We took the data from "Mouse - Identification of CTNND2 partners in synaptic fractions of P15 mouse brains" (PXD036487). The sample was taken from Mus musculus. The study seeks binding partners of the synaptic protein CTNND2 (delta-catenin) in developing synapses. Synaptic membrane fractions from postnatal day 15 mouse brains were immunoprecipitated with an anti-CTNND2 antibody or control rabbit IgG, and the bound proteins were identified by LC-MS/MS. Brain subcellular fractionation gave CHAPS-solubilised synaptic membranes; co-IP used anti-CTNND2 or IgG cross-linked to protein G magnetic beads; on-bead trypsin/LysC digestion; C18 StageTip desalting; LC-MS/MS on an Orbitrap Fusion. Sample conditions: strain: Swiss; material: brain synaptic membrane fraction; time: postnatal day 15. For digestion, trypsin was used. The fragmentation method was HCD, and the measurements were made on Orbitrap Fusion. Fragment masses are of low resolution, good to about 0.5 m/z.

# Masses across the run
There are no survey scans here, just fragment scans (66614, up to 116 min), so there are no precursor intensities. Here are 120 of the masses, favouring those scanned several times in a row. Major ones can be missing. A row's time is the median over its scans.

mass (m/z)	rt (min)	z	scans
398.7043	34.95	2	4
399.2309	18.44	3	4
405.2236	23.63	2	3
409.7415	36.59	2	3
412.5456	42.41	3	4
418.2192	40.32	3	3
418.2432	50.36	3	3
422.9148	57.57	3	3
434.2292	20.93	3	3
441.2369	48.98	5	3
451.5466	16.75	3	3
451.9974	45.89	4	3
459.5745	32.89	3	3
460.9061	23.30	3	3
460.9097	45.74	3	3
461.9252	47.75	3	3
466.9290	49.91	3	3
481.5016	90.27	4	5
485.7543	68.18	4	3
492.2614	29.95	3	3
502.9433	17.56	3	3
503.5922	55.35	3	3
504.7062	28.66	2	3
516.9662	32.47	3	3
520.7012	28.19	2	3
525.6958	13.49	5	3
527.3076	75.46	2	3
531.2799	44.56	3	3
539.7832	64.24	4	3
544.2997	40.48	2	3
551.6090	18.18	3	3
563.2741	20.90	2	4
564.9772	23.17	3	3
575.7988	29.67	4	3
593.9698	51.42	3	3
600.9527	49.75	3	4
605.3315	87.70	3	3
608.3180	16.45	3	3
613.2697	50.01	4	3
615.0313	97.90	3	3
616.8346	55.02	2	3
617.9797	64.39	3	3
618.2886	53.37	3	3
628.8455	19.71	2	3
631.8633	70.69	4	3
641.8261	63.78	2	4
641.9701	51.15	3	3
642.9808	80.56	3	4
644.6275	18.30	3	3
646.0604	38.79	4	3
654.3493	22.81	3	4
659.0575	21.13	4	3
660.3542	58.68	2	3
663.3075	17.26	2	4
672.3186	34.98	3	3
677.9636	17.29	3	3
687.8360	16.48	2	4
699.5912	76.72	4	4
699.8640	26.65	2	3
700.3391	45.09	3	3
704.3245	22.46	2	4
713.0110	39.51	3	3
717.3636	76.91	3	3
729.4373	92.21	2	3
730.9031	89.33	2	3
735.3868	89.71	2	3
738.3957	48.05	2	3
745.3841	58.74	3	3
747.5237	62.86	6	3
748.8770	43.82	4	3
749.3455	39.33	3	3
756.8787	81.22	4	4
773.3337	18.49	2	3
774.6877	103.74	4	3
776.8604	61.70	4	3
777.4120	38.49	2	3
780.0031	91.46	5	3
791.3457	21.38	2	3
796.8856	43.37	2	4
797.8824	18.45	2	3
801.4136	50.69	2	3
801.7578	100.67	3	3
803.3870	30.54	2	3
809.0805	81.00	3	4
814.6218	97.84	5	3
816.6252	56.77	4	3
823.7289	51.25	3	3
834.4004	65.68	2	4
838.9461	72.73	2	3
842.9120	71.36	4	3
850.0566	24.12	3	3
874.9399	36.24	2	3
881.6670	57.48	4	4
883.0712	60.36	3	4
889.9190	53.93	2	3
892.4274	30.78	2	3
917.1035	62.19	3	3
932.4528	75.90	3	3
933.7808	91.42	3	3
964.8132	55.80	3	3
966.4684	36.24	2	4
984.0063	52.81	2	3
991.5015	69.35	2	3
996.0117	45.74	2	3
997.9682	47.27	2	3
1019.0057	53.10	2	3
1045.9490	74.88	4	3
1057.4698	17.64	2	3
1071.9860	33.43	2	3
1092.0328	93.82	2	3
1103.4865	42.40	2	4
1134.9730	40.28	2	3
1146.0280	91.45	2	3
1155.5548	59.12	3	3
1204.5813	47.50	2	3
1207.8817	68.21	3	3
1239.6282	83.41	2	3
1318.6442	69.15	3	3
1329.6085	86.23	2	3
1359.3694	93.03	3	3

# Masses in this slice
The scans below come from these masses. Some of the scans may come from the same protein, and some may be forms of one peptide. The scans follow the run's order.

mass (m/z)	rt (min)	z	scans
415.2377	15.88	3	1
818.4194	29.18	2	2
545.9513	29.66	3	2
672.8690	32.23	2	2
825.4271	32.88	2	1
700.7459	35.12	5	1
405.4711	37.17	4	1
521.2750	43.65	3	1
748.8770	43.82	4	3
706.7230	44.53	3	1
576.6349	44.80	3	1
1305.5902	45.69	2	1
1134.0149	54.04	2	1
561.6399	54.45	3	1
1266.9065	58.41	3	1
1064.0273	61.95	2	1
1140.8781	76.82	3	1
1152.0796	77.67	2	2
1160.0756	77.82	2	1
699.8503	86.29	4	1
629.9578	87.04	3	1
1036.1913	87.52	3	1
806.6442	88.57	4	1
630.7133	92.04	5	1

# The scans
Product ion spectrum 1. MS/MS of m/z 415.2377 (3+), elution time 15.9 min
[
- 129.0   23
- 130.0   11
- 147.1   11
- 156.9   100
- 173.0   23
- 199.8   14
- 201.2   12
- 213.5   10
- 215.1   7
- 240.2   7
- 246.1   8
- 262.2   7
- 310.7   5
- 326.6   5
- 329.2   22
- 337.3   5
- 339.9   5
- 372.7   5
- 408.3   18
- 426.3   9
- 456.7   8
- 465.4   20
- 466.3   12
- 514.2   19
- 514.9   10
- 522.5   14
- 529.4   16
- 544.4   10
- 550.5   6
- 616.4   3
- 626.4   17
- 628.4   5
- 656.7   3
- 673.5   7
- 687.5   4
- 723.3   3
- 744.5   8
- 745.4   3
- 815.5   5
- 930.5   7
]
Interpreted peaks: y1 (147.1) | a2 (173.0) | b2 (201.2) | b4(2+) (215.1) | y5(2+) (337.3) | y6(2+) (372.7) | y7(2+) (408.3) | y9(2+) (522.5) | y4 (544.4) | y5 (673.5) | y6 (744.5) | y6 M+1 (745.4) | y7 (815.5) | y8 (930.5)
First choice: AELDAAEKLRK - confident, 99%
Protein: Aspartyl/asparaginyl beta-hydroxylase (Asph, Q8BSY0)

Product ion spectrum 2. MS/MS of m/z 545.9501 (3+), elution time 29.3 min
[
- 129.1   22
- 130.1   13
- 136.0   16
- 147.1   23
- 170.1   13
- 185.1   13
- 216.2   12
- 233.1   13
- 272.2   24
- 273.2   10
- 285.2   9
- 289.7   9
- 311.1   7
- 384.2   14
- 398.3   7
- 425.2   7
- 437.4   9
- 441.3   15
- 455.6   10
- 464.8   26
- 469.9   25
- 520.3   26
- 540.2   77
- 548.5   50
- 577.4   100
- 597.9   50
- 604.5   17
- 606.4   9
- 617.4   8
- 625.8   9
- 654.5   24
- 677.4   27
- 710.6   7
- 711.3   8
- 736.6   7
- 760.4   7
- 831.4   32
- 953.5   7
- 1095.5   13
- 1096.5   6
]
Interpreted peaks: y1-H2O (129.1) | y1 (147.1) | b2 (216.2) | y7(3+) (289.7) | b3-H2O (311.1) | prec-H2O(3+) (540.2) | y10(2+) (548.5) | y11(2+) (597.9) | b12-H2O(2+) or y5-NH3 (606.4) | y12(2+) (654.5) | y13(2+) (711.3) | b14-H2O(2+) (736.6) | y8 (953.5) | y10 (1095.5) | y10 M+1 (1096.5)
First choice: QSIIVAASSRSEMEK - probable, 90%
Protein: FERM, ARHGEF and pleckstrin domain-containing protein 1 (Farp1, F8VPU2)

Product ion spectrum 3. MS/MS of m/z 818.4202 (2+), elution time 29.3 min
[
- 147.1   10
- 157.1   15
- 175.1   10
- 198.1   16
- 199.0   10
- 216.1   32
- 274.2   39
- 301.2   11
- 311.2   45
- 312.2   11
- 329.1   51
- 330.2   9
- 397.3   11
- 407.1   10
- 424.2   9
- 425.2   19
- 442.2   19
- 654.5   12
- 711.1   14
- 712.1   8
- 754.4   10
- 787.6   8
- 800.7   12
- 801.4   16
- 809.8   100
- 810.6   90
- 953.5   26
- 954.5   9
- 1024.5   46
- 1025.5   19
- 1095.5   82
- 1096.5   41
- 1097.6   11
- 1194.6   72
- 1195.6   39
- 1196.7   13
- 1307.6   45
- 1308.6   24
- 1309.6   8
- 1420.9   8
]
The same neutral mass as scan 2, in a different charge state and at about the same time. The peaks in common include scan 2's b2, y1, y8, y10, y12(2+) and y13(2+).
Interpreted peaks: y1 (147.1) | b2-H2O (198.1) | b2 (216.1) | a3 (301.2) | b3-H2O (311.2) | b3 (329.1) | y3 (407.1) | b4-H2O (424.2) | b4-NH3 (425.2) | b4 (442.2) | y12(2+) (654.5) | y13(2+) (711.1) | y14(2+) (754.4) | prec-H2O(2+) (809.8) | y8 (953.5) | y8 M+1 (954.5) | y9 (1024.5) | y9 M+1 (1025.5) | y10 (1095.5) | y10 M+1 (1096.5) | y11 (1194.6) | y11 M+1 (1195.6) | y12 (1307.6) | y12 M+1 (1308.6) | y13 (1420.9)
First choice: QSIIVAASSRSEMEK - confident, 99%
Protein: FERM, ARHGEF and pleckstrin domain-containing protein 1 (Farp1, F8VPU2)

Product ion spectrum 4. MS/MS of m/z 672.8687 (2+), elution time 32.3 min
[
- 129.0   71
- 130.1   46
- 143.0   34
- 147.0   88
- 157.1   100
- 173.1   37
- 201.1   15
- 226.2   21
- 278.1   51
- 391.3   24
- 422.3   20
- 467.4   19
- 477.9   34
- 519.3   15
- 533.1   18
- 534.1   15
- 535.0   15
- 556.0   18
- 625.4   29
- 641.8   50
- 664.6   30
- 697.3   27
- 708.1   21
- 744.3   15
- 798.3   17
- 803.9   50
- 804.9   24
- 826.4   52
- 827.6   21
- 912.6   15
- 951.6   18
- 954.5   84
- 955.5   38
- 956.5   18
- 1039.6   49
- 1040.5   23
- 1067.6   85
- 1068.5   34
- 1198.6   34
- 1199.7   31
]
Interpreted peaks: y1-H2O (129.0) | a2 (143.0) | y1 (147.0) | y2 (278.1) | y3 (391.3) | b8(2+) (477.9) | y4 (519.3) | b6 (697.3) | b7 (826.4) | b7 M+1 (827.6) | b8 (954.5) | b8 M+1 (955.5) | b9 (1067.6) | b9 M+1 (1068.5) | b10 (1198.6) | b10 M+1 (1199.7)
First choice: AVQRLEEQLMK - probable, 90%
Protein: DNA topoisomerase 1 (Top1, Q04750)

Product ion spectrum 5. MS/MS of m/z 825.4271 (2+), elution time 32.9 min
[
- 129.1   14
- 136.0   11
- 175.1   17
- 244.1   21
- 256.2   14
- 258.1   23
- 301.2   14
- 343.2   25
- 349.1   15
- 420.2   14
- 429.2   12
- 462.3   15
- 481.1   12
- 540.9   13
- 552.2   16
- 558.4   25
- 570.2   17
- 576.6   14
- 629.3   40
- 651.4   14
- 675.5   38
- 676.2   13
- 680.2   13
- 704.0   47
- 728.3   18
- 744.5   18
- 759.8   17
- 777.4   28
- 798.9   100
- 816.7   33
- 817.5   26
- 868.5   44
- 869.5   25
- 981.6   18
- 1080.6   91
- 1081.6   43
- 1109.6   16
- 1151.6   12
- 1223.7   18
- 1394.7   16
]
Interpreted peaks: y1-H2O (129.1) | b2 or y2 (244.1) | y3 (301.2) | y4 (429.2) | b5-H2O (481.1) | y10(2+) (540.9) | b6-H2O (552.2) | b6 (570.2) | y11(2+) (576.6) | y13(2+) or b13(2+) (675.5) | y14(2+) or b14(2+) (704.0) | prec-H2O(2+) (816.7) | y8 (868.5) | y8 M+1 (869.5) | y10 (1080.6) | y10 M+1 (1081.6) | y11 (1151.6)
First choice: DQGPTAPDPLKTQGPK - confident, 99%
Protein: Microtubule-associated protein 6 (Map6, Q7TSJ2)

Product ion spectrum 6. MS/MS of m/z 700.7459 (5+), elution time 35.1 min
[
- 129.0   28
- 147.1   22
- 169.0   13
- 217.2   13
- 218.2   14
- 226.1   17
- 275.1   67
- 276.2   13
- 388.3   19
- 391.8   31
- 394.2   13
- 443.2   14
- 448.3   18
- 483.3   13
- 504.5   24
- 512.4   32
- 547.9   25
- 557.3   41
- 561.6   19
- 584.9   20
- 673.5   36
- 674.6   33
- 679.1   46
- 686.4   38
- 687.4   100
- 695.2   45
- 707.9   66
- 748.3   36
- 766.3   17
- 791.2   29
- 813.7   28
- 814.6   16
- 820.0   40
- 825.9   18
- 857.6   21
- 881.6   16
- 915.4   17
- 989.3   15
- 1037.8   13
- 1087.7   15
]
Interpreted peaks: b2 (129.0) | y1 (147.1) | b3 (226.1) | y3 (275.1) | y5 (443.2) | b5 (483.3) | y7 (557.3) | y8 (686.4) | b21(3+) (748.3) | b15(2+) or b23(3+) (820.0) | y10 (915.4) | b18(2+) (989.3) | b19(2+) (1037.8)
First choice: AGPAWMVTRSEGHEEKPLPPAQSQTQEGGPAAGK - probable, 90%
Protein: Microtubule-associated protein 6 (Map6, Q7TSJ2)

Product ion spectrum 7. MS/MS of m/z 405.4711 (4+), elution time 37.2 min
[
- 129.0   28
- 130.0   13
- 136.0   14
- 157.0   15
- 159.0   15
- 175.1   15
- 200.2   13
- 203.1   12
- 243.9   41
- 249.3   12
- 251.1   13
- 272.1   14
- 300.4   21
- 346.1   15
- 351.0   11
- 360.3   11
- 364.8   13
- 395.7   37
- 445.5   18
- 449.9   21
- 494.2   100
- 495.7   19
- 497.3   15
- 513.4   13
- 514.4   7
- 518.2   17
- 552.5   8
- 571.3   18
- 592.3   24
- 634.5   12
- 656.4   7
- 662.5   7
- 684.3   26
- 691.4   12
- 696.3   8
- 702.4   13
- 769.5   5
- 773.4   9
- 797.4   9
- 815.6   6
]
Interpreted peaks: y1-H2O (129.0) | y2-H2O (200.2) | y3 (346.1) | y10-H2O(2+) (552.5) | y5 (592.3) | a6 (656.4) | b6 (684.3) | y6 (691.4) | a7 (769.5) | b7 (797.4)
First choice: LIRDEGLMVMDKAK - confident, 99%
Protein: Aspartyl/asparaginyl beta-hydroxylase (Asph, Q8BSY0)

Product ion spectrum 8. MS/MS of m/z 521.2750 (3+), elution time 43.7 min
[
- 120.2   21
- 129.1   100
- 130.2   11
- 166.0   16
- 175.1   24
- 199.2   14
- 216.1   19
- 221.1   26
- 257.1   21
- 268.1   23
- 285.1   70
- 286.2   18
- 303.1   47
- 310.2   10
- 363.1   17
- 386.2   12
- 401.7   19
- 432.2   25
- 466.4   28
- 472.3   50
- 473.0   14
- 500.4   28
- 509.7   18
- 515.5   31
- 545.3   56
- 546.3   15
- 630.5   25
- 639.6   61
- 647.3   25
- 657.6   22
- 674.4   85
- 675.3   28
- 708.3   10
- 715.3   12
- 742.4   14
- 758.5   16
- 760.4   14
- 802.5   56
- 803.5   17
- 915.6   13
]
Interpreted peaks: y1 (175.1) | a2 (257.1) | b2 (285.1) | y2 (303.1) | b3 (386.2) | y6(2+) (401.7) | y3 (432.2) | y11(3+) (472.3) | b8-H2O(2+) or b4 (500.4) | b8(2+) (509.7) | prec-H2O(3+) (515.5) | y4 (545.3) | y4 M+1 (546.3) | b10(2+) or y10-H2O(2+) (630.5) | y10(2+) (639.6) | b5 (647.3) | y5 (674.4) | y5 M+1 (675.3) | y11(2+) (708.3) | b6-H2O (742.4) | b6 (760.4) | y6 (802.5) | y6 M+1 (803.5) | y7 (915.6)
First choice: FHTNFLKEIEQR - confident, 99%
Protein: FERM, ARHGEF and pleckstrin domain-containing protein 1 (Farp1, F8VPU2)

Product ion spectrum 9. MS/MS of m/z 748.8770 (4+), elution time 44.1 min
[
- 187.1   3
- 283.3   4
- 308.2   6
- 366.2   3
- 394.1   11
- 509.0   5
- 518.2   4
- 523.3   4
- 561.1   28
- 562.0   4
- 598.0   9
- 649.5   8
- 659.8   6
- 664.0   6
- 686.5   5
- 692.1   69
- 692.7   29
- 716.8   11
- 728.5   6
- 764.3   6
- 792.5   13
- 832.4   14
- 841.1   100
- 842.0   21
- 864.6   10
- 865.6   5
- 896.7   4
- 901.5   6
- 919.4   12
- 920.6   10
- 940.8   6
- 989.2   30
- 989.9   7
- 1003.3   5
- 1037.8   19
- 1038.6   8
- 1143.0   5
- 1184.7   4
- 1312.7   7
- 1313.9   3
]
Interpreted peaks: b2 (187.1) | y18(3+) (561.1) | y21(3+) (659.8) | y14(2+) (664.0) | y22(3+) (692.1) | y15(2+) (728.5) | y17(2+) (792.5) | y18(2+) (841.1) | y27(3+) (864.6) | b10-H2O (901.5) | b10 or b21(2+) (919.4) | y20(2+) (940.8) | y21(2+) (989.2) | y22(2+) (1037.8) | b13 (1184.7) | b14 (1312.7) | b14 M+1 (1313.9)
First choice: GEGTGPPLPLPPAQPGAEGGGDRGAGDRPSPK - probable, 90%
Protein: ATPase family AAA domain-containing protein 3A (Atad3a, Q925I1)

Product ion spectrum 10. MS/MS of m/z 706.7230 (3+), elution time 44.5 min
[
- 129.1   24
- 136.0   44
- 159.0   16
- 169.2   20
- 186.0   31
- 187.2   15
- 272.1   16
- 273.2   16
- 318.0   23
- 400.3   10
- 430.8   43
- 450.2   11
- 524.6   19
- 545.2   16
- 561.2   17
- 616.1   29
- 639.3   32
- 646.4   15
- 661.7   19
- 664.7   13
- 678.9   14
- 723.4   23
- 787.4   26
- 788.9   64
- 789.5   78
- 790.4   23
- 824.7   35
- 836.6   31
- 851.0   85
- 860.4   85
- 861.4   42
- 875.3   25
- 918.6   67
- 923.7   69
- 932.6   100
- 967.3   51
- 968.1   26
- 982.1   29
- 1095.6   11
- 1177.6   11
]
Interpreted peaks: y1-H2O (129.1) | b2-NH3 (169.2) | b2 (186.0) | y4 (400.3) | y19(3+) (616.1) | b7 (639.3) | b14(2+) (661.7) | y16(2+) (788.9) | y17(2+) (824.7) | b18-H2O(2+) (851.0) | b18(2+) (860.4) | y18(2+) (875.3) | y19(2+) (923.7) | y20(2+) (967.3)
First choice: GQSPTAPGPTKDQGAVLLGPVK - probable, 90%
Protein: Microtubule-associated protein 6 (Map6, Q7TSJ2)

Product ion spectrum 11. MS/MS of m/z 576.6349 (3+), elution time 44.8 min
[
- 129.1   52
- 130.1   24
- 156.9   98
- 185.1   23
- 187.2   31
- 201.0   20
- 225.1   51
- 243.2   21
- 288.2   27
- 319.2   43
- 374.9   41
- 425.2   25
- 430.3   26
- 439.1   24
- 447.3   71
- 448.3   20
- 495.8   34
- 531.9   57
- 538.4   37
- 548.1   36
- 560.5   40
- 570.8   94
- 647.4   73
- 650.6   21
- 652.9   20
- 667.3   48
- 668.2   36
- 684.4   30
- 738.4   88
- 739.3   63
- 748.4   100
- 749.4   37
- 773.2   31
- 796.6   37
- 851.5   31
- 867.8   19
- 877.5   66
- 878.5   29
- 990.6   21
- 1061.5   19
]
Interpreted peaks: b2 (225.1) | y3 (319.2) | y7(2+) (374.9) | b4 (425.2) | y4-NH3 or y8-H2O(2+) (430.3) | y8(2+) (439.1) | y4 (447.3) | y4 M+1 (448.3) | y9(2+) (495.8) | b5 (538.4) | y5 (560.5) | prec-H2O(3+) (570.8) | y6 (647.4) | b6 (667.3) | b7 (738.4) | y7 (748.4) | y7 M+1 (749.4) | b8 (851.5) | y8 (877.5) | y8 M+1 (878.5) | y9 (990.6) | y10 (1061.5)
First choice: HSEALEALETSIKGSR - confident, 99%
Protein: FERM, ARHGEF and pleckstrin domain-containing protein 1 (Farp1, F8VPU2)

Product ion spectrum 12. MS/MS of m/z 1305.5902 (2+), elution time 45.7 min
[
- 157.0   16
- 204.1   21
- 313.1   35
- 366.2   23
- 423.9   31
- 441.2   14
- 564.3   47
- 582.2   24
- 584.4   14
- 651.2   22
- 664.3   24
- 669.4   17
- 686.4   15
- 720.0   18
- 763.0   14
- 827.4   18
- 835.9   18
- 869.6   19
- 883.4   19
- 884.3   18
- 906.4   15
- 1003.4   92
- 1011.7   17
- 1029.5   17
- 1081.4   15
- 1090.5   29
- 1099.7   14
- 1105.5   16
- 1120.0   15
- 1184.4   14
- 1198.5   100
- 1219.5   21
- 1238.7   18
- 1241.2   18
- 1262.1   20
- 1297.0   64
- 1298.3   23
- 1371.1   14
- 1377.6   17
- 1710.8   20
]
Interpreted peaks: b3 (313.1) | b4 (441.2) | b6-NH3 (582.2) | y6 (664.3) | b7-NH3 (669.4) | b7 (686.4) | b9-NH3 (883.4) | y9 (906.4) | y10 (1003.4) | b10-H2O (1029.5) | y11 (1090.5) | y24(2+) (1198.5) | y12 (1219.5) | prec-H2O(2+) (1297.0) | y14 (1377.6) | y17 (1710.8)
First choice: QSPQSASLTFGEGTESPGGQSCQQAK - probable, 90%
Protein: FERM, ARHGEF and pleckstrin domain-containing protein 1 (Farp1, F8VPU2)

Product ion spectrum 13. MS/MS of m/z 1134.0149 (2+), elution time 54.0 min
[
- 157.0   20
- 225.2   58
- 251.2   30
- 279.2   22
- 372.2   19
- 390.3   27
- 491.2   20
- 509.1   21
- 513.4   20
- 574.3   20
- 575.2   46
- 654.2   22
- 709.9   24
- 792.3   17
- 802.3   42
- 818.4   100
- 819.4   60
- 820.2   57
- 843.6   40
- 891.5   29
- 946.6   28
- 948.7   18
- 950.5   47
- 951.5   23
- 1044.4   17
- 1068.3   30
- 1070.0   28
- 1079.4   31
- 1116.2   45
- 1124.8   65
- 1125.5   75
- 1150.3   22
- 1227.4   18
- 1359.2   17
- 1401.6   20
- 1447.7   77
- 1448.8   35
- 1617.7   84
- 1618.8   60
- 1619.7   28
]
Interpreted peaks: y1-H2O (157.0) | b2 (225.2) | b3 (372.2) | y3 (390.3) | y5-H2O (574.3) | y7 or a7 (792.3) | b7-H2O (802.3) | y18(2+) (948.7) | y9 (950.5) | y9 M+1 (951.5) | y10 (1079.4) | prec-H2O(2+) (1125.5) | y11 (1150.3) | y14 (1447.7) | y14 M+1 (1448.8)
First choice: HSFMSTEPLSAEASLSSDSQR - probable, 90%
Protein: RUN domain-containing protein 3A (Rundc3a, O08576)

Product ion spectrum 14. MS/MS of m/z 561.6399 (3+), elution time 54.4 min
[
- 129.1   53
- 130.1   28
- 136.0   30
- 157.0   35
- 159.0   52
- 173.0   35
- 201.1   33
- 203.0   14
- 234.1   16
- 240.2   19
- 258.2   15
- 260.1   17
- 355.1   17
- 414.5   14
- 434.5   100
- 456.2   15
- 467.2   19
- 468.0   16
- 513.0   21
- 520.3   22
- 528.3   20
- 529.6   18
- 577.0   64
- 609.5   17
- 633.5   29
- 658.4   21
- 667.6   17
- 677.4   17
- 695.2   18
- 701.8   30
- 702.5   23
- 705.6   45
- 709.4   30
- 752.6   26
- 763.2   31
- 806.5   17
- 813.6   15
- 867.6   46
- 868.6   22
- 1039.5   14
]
Interpreted peaks: no assignments
First choice: unassigned

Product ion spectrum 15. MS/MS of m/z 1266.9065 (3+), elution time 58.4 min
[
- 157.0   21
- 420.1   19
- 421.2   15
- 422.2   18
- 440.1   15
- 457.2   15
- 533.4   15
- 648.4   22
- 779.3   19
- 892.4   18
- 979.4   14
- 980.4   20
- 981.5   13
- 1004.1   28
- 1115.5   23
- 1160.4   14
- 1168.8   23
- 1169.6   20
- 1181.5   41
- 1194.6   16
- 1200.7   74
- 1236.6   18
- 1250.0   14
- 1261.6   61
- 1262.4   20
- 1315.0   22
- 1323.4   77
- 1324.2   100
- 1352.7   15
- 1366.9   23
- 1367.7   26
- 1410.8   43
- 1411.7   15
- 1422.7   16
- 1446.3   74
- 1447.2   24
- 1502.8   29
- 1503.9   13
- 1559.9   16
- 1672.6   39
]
Interpreted peaks: y1-H2O (157.0) | y4 (420.1) | b5-NH3 (440.1) | b5 (457.2) | y5 (533.4) | y6 (648.4) | b8-NH3 or y22(3+) (779.3) | y8 (892.4) | y9 (979.4) | b10 (980.4) | b10 M+1 (981.5) | y19(2+) (1004.1) | y22(2+) (1168.8) | y11 (1236.6) | y25(2+) (1323.4) | y26(2+) (1366.9) | b28(2+) (1410.8) | y13 (1422.7)
First choice: SNGPTPELLASSPPDNKSPDEATAADQESEDDLSASR - probable, 90%
Protein: FERM, ARHGEF and pleckstrin domain-containing protein 1 (Farp1, F8VPU2)

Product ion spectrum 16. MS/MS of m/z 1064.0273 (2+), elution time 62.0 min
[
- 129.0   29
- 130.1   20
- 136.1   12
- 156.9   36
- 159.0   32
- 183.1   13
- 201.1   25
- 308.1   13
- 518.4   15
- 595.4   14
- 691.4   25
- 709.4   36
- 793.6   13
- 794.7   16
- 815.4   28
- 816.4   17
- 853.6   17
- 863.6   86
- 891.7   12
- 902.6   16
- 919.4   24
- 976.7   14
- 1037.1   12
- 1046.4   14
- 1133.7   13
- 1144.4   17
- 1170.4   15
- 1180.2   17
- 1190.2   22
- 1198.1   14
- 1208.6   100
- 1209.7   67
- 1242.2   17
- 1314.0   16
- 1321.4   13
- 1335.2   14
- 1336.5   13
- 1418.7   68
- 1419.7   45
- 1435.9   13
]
Interpreted peaks: a2 (159.0) | b8-H2O (691.4) | b8 (709.4) | y9 (815.4) | y9 M+1 (816.4) | y18(2+) (863.6) | b10 (919.4) | y13 (1208.6) | y13 M+1 (1209.7) | y15 (1418.7) | y15 M+1 (1419.7)
First choice: GEGTGPPLPLPPAQPGAEGGGDR - probable, 90%
Protein: ATPase family AAA domain-containing protein 3A (Atad3a, Q925I1)

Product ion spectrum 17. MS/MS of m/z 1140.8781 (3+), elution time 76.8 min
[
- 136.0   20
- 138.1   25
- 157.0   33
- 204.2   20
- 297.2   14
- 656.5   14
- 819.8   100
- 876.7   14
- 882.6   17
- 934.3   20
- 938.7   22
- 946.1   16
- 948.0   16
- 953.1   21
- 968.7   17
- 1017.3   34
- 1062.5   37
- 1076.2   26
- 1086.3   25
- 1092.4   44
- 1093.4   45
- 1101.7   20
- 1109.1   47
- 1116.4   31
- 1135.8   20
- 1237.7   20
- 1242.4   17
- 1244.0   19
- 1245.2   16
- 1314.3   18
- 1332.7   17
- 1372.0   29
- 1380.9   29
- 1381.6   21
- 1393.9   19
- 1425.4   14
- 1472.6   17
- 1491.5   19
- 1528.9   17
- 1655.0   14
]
Interpreted peaks: Imm-Y (136.0) | b5 (656.5) | b7 (934.3) | y8 (938.7) | b16(2+) (1017.3) | b8 or b26(3+) (1062.5) | b27(3+) (1086.3) | b20(2+) (1242.4) | b22-H2O(2+) (1372.0) | b22(2+) (1380.9) | b25(2+) (1528.9)
First choice: EFHLEYDKLEERPHLPSTFNYNPAQQAF - probable, 90%
Protein: CCR4-NOT transcription complex subunit 2 (Cnot2, Q8C5L3)

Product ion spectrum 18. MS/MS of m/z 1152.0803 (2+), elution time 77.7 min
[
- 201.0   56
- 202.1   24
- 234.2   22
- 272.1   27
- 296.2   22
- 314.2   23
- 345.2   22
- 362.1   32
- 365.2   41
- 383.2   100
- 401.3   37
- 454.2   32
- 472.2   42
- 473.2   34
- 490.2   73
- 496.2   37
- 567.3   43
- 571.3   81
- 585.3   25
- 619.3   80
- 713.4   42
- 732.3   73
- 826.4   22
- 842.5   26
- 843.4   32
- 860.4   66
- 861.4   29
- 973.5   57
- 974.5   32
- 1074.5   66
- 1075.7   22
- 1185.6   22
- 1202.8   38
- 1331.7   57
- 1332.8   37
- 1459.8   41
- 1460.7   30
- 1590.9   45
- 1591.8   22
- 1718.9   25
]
Interpreted peaks: b2 (201.0) | y2 (234.2) | b3-H2O (296.2) | b3 (314.2) | y3-NH3 (345.2) | y3 (362.1) | b4-H2O (383.2) | b4 (401.3) | y4 (490.2) | b5-H2O (496.2) | b6-H2O (567.3) | b6 (585.3) | y5 (619.3) | b7 (713.4) | y6 (732.3) | b8-H2O (826.4) | y7-H2O (842.5) | y7-NH3 (843.4) | y7 (860.4) | y7 M+1 (861.4) | y8 (973.5) | y8 M+1 (974.5) | y9 (1074.5) | y9 M+1 (1075.7) | y10-NH3 (1185.6) | y10 (1202.8) | y11 (1331.7) | y11 M+1 (1332.8) | y12 (1459.8) | y12 M+1 (1460.7) | y13 (1590.9) | y13 M+1 (1591.8) | y14 (1718.9)
First choice: EALSLAQMQEQTLQLEQQSK - confident, 99%
Protein: ATPase family AAA domain-containing protein 3A (Atad3a, Q925I1)

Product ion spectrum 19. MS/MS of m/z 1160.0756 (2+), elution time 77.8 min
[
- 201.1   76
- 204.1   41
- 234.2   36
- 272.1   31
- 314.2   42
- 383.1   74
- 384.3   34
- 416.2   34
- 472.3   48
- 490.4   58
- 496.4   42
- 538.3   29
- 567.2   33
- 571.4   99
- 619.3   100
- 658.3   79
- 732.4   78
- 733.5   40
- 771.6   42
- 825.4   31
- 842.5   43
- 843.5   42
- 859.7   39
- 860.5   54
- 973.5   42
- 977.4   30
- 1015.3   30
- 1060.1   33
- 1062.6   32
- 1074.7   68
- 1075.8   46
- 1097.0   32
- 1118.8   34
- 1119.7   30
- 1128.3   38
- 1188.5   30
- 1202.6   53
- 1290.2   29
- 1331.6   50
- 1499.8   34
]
Against scan 18, the neutral mass is about 15.99 Da heavier. The peaks in common include that scan's y2, y4, y5, y6, y8, y9, y10 and y11.
Interpreted peaks: b2 (201.1) | y2 (234.2) | b3 (314.2) | y4 (490.4) | b5-H2O (496.4) | y5 (619.3) | y6 (732.4) | y6 M+1 (733.5) | y7 or b8 (860.5) | y8 (973.5) | y18(2+) (1060.1) | y9 (1074.7) | y9 M+1 (1075.8) | y10 (1202.6) | y11 (1331.6)
First choice: EALSLAQM[Oxidation]QEQTLQLEQQSK - confident, 99%
Protein: ATPase family AAA domain-containing protein 3A (Atad3a, Q925I1)

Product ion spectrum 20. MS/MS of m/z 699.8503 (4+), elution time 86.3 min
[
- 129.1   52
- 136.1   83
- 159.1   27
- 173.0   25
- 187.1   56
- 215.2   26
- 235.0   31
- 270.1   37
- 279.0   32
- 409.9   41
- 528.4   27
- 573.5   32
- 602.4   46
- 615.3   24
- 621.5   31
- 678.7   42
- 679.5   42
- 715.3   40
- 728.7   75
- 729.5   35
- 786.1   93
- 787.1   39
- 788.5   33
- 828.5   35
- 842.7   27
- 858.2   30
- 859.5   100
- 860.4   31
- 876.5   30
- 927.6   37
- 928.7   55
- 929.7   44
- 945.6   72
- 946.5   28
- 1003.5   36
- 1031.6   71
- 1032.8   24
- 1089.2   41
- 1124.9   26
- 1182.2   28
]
Interpreted peaks: Imm-Y (136.1) | b3 (270.1) | y9(2+) or y4-NH3 (528.4) | y15(3+) (573.5) | y5 (602.4) | y11(2+) (621.5) | y6 (715.3) | y13(2+) (728.7) | y14(2+) (786.1) | y22(3+) (788.5) | y7 (828.5) | y23(3+) (842.7) | y15(2+) (859.5) | y8 (927.6) | y17(2+) (945.6) | y18(2+) (1003.5) | y19(2+) (1031.6) | y20(2+) (1089.2) | y21(2+) (1124.9) | y22(2+) (1182.2)
First choice: LGVYDADGDGDFDVDDAKVLLGLKER with an M+1 precursor - confident, 99%
Protein: Aspartyl/asparaginyl beta-hydroxylase (Asph, Q8BSY0)

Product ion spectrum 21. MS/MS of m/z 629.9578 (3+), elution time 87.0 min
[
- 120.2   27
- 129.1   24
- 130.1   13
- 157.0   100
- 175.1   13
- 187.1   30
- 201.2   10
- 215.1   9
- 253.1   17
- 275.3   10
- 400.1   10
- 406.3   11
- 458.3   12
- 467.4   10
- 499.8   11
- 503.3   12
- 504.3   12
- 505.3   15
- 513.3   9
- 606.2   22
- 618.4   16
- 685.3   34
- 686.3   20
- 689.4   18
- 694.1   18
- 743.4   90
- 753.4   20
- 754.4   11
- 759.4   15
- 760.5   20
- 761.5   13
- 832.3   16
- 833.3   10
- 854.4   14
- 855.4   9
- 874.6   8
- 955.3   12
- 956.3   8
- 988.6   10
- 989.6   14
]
Interpreted peaks: Imm-F (120.2) | y1-H2O (129.1) | b2 (253.1) | y2 (275.3) | b3 (400.1) | y3 (406.3) | b8-H2O(2+) (458.3) | b8(2+) (467.4) | b4 (513.3) | y5 (606.2) | b6 (685.3) | b6 M+1 (686.3) | y6 (753.4) | y6 M+1 (754.4) | b7 (832.3) | b7 M+1 (833.3) | y7 (854.4) | y7 M+1 (855.4) | y8 (955.3) | y8 M+1 (956.3)
First choice: HDFIGDFTTTFAEMQK - confident, 99%
Protein: Copine-7 (Cpne7, Q0VE82)

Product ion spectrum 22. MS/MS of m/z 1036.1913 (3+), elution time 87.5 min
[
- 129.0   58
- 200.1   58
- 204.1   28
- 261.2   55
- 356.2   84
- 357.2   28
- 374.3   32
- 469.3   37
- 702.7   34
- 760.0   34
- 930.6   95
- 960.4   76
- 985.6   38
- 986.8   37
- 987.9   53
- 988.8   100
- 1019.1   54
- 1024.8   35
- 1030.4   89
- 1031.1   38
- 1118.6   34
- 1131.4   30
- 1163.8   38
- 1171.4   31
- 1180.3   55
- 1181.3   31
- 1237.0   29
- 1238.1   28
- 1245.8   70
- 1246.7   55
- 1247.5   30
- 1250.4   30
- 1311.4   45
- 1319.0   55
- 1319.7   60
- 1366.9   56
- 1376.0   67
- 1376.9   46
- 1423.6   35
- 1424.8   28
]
Interpreted peaks: y1-H2O (129.0) | a2 (200.1) | y2 (261.2) | b3 (356.2) | b3 M+1 (357.2) | y3 (374.3) | b4 (469.3) | y12(2+) (702.7) | y13(2+) (760.0) | y16(2+) (930.6) | b25(3+) (987.9) | prec-H2O(3+) (1030.4) | b9 (1118.6) | y21-H2O(2+) (1237.0) | y22(2+) (1319.7) | y23(2+) (1376.0) | b24(2+) (1423.6)
First choice: NLQLFMENKQ[Deamidated]PEDDLFDRLNTGILNK - unlikely, 30%; else NLQLFMENKQPEDDLFDRLNTGILNK with an M+1 precursor - unlikely, 30%; else NLQLFMEN[Deamidated]KQPEDDLFDRLNTGILNK - unlikely, 25%
Protein: DNA topoisomerase 1 (Top1, Q04750)

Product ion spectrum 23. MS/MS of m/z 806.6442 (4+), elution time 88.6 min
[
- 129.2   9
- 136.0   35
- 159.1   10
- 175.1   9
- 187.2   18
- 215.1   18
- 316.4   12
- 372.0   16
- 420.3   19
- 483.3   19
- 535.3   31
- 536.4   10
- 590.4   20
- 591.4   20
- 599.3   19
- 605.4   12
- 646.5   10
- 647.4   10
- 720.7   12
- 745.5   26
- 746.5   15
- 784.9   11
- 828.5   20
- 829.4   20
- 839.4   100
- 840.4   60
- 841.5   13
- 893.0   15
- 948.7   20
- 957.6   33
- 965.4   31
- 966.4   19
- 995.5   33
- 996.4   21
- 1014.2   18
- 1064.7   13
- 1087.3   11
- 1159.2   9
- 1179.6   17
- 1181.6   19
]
Interpreted peaks: Imm-Y (136.0) | Imm-W (159.1) | y1 (175.1) | y7(2+) (420.3) | b9(2+) (483.3) | b5 (535.3) | b5 M+1 (536.4) | b11(2+) (599.3) | y5 (605.4) | b13(2+) or y12(2+) (720.7) | b7 (745.5) | b7 M+1 (746.5) | b14(2+) or y13(2+) (784.9) | y14(2+) or b15(2+) (828.5) | y7 (839.4) | y7 M+1 (840.4) | y15(2+) or b16(2+) (893.0) | y16(2+) or b17(2+) (957.6) | b9 (965.4) | b9 M+1 (966.4) | y9 (995.5) | y9 M+1 (996.4) | y17(2+) (1014.2) | y18(2+) (1064.7) | b11-H2O (1179.6) | y10 (1181.6)
First choice: VHGQLPLYGMTIEESEEEWGVPHCLTLR - confident, 99%
Protein: FERM, ARHGEF and pleckstrin domain-containing protein 1 (Farp1, F8VPU2)

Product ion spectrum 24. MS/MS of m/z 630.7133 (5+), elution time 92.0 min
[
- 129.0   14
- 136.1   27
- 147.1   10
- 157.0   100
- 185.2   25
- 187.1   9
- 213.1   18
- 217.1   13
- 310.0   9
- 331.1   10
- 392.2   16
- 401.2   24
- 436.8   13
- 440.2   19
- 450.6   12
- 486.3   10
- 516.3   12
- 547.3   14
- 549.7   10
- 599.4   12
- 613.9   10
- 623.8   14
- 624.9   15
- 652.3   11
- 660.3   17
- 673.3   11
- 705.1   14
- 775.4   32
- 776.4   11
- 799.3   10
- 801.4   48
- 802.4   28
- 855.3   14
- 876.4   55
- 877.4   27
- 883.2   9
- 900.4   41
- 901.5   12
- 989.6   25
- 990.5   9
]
Interpreted peaks: y1-H2O (129.0) | Imm-Y (136.1) | y1 (147.1) | a2 (185.2) | b2 (213.1) | y3 (440.2) | b11(2+) (613.9) | y5 (652.3) | y11(2+) (705.1) | b14-H2O(2+) (775.4) | y6 (799.3) | y14(2+) (855.3)
First choice: VLFDAVCNHLNLVEGDYFGLEFPDHRK with an M+2 precursor - probable, 90%
Protein: FERM, ARHGEF and pleckstrin domain-containing protein 1 (Farp1, F8VPU2)

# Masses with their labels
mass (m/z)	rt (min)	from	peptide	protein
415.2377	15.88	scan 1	AELDAAEKLRK	Asph
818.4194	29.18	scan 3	QSIIVAASSRSEMEK	Farp1
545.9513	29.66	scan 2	QSIIVAASSRSEMEK	Farp1
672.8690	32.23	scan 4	AVQRLEEQLMK	Top1
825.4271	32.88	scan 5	DQGPTAPDPLKTQGPK	Map6
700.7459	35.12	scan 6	AGPAWMVTRSEGHEEKPLPPAQSQTQEGGPAAGK	Map6
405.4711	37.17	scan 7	LIRDEGLMVMDKAK	Asph
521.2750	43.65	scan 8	FHTNFLKEIEQR	Farp1
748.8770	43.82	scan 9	GEGTGPPLPLPPAQPGAEGGGDRGAGDRPSPK	Atad3a
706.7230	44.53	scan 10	GQSPTAPGPTKDQGAVLLGPVK	Map6
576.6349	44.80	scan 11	HSEALEALETSIKGSR	Farp1
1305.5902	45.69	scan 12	QSPQSASLTFGEGTESPGGQSCQQAK	Farp1
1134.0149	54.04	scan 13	HSFMSTEPLSAEASLSSDSQR	Rundc3a
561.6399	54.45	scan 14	not assigned	-
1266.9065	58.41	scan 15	SNGPTPELLASSPPDNKSPDEATAADQESEDDLSASR	Farp1
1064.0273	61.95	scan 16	GEGTGPPLPLPPAQPGAEGGGDR	Atad3a
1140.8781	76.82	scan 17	EFHLEYDKLEERPHLPSTFNYNPAQQAF	Cnot2
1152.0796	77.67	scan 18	EALSLAQMQEQTLQLEQQSK	Atad3a
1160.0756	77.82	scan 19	EALSLAQM[Oxidation]QEQTLQLEQQSK	Atad3a
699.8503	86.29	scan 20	LGVYDADGDGDFDVDDAKVLLGLKER with an M+1 precursor	Asph
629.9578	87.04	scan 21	HDFIGDFTTTFAEMQK	Cpne7
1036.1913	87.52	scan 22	NLQLFMENKQ[Deamidated]PEDDLFDRLNTGILNK (modification uncertain)	Top1
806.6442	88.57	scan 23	VHGQLPLYGMTIEESEEEWGVPHCLTLR	Farp1
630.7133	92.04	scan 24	VLFDAVCNHLNLVEGDYFGLEFPDHRK with an M+2 precursor	Farp1

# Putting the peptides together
- Scans 1, 7 and 20: 3 peptides of Aspartyl/asparaginyl beta-hydroxylase (Asph, Q8BSY0). These scans cover residues 96-121, 326-336 and 579-592 of its 741 residues.
- Scans 2, 3, 8, 11, 12, 15, 23 and 24: 7 peptides of FERM, ARHGEF and pleckstrin domain-containing protein 1 (Farp1, F8VPU2). These scans cover residues 64-90, 388-413, 596-607, 647-662, 804-831, 835-849 and 864-900 of its 1048 residues.
- Scans 4 and 22: 2 peptides of DNA topoisomerase 1 (Top1, Q04750). These scans cover residues 552-577 and 692-702 of its 767 residues.
- Scans 5, 6 and 10: 3 peptides of Microtubule-associated protein 6 (Map6, Q7TSJ2). These scans cover residues 285-318, 630-651 and 863-878 of its 906 residues.
- Scans 9, 16, 18 and 19: 3 peptides of ATPase family AAA domain-containing protein 3A (Atad3a, Q925I1). These scans cover residues 12-43 and 72-91 of its 591 residues.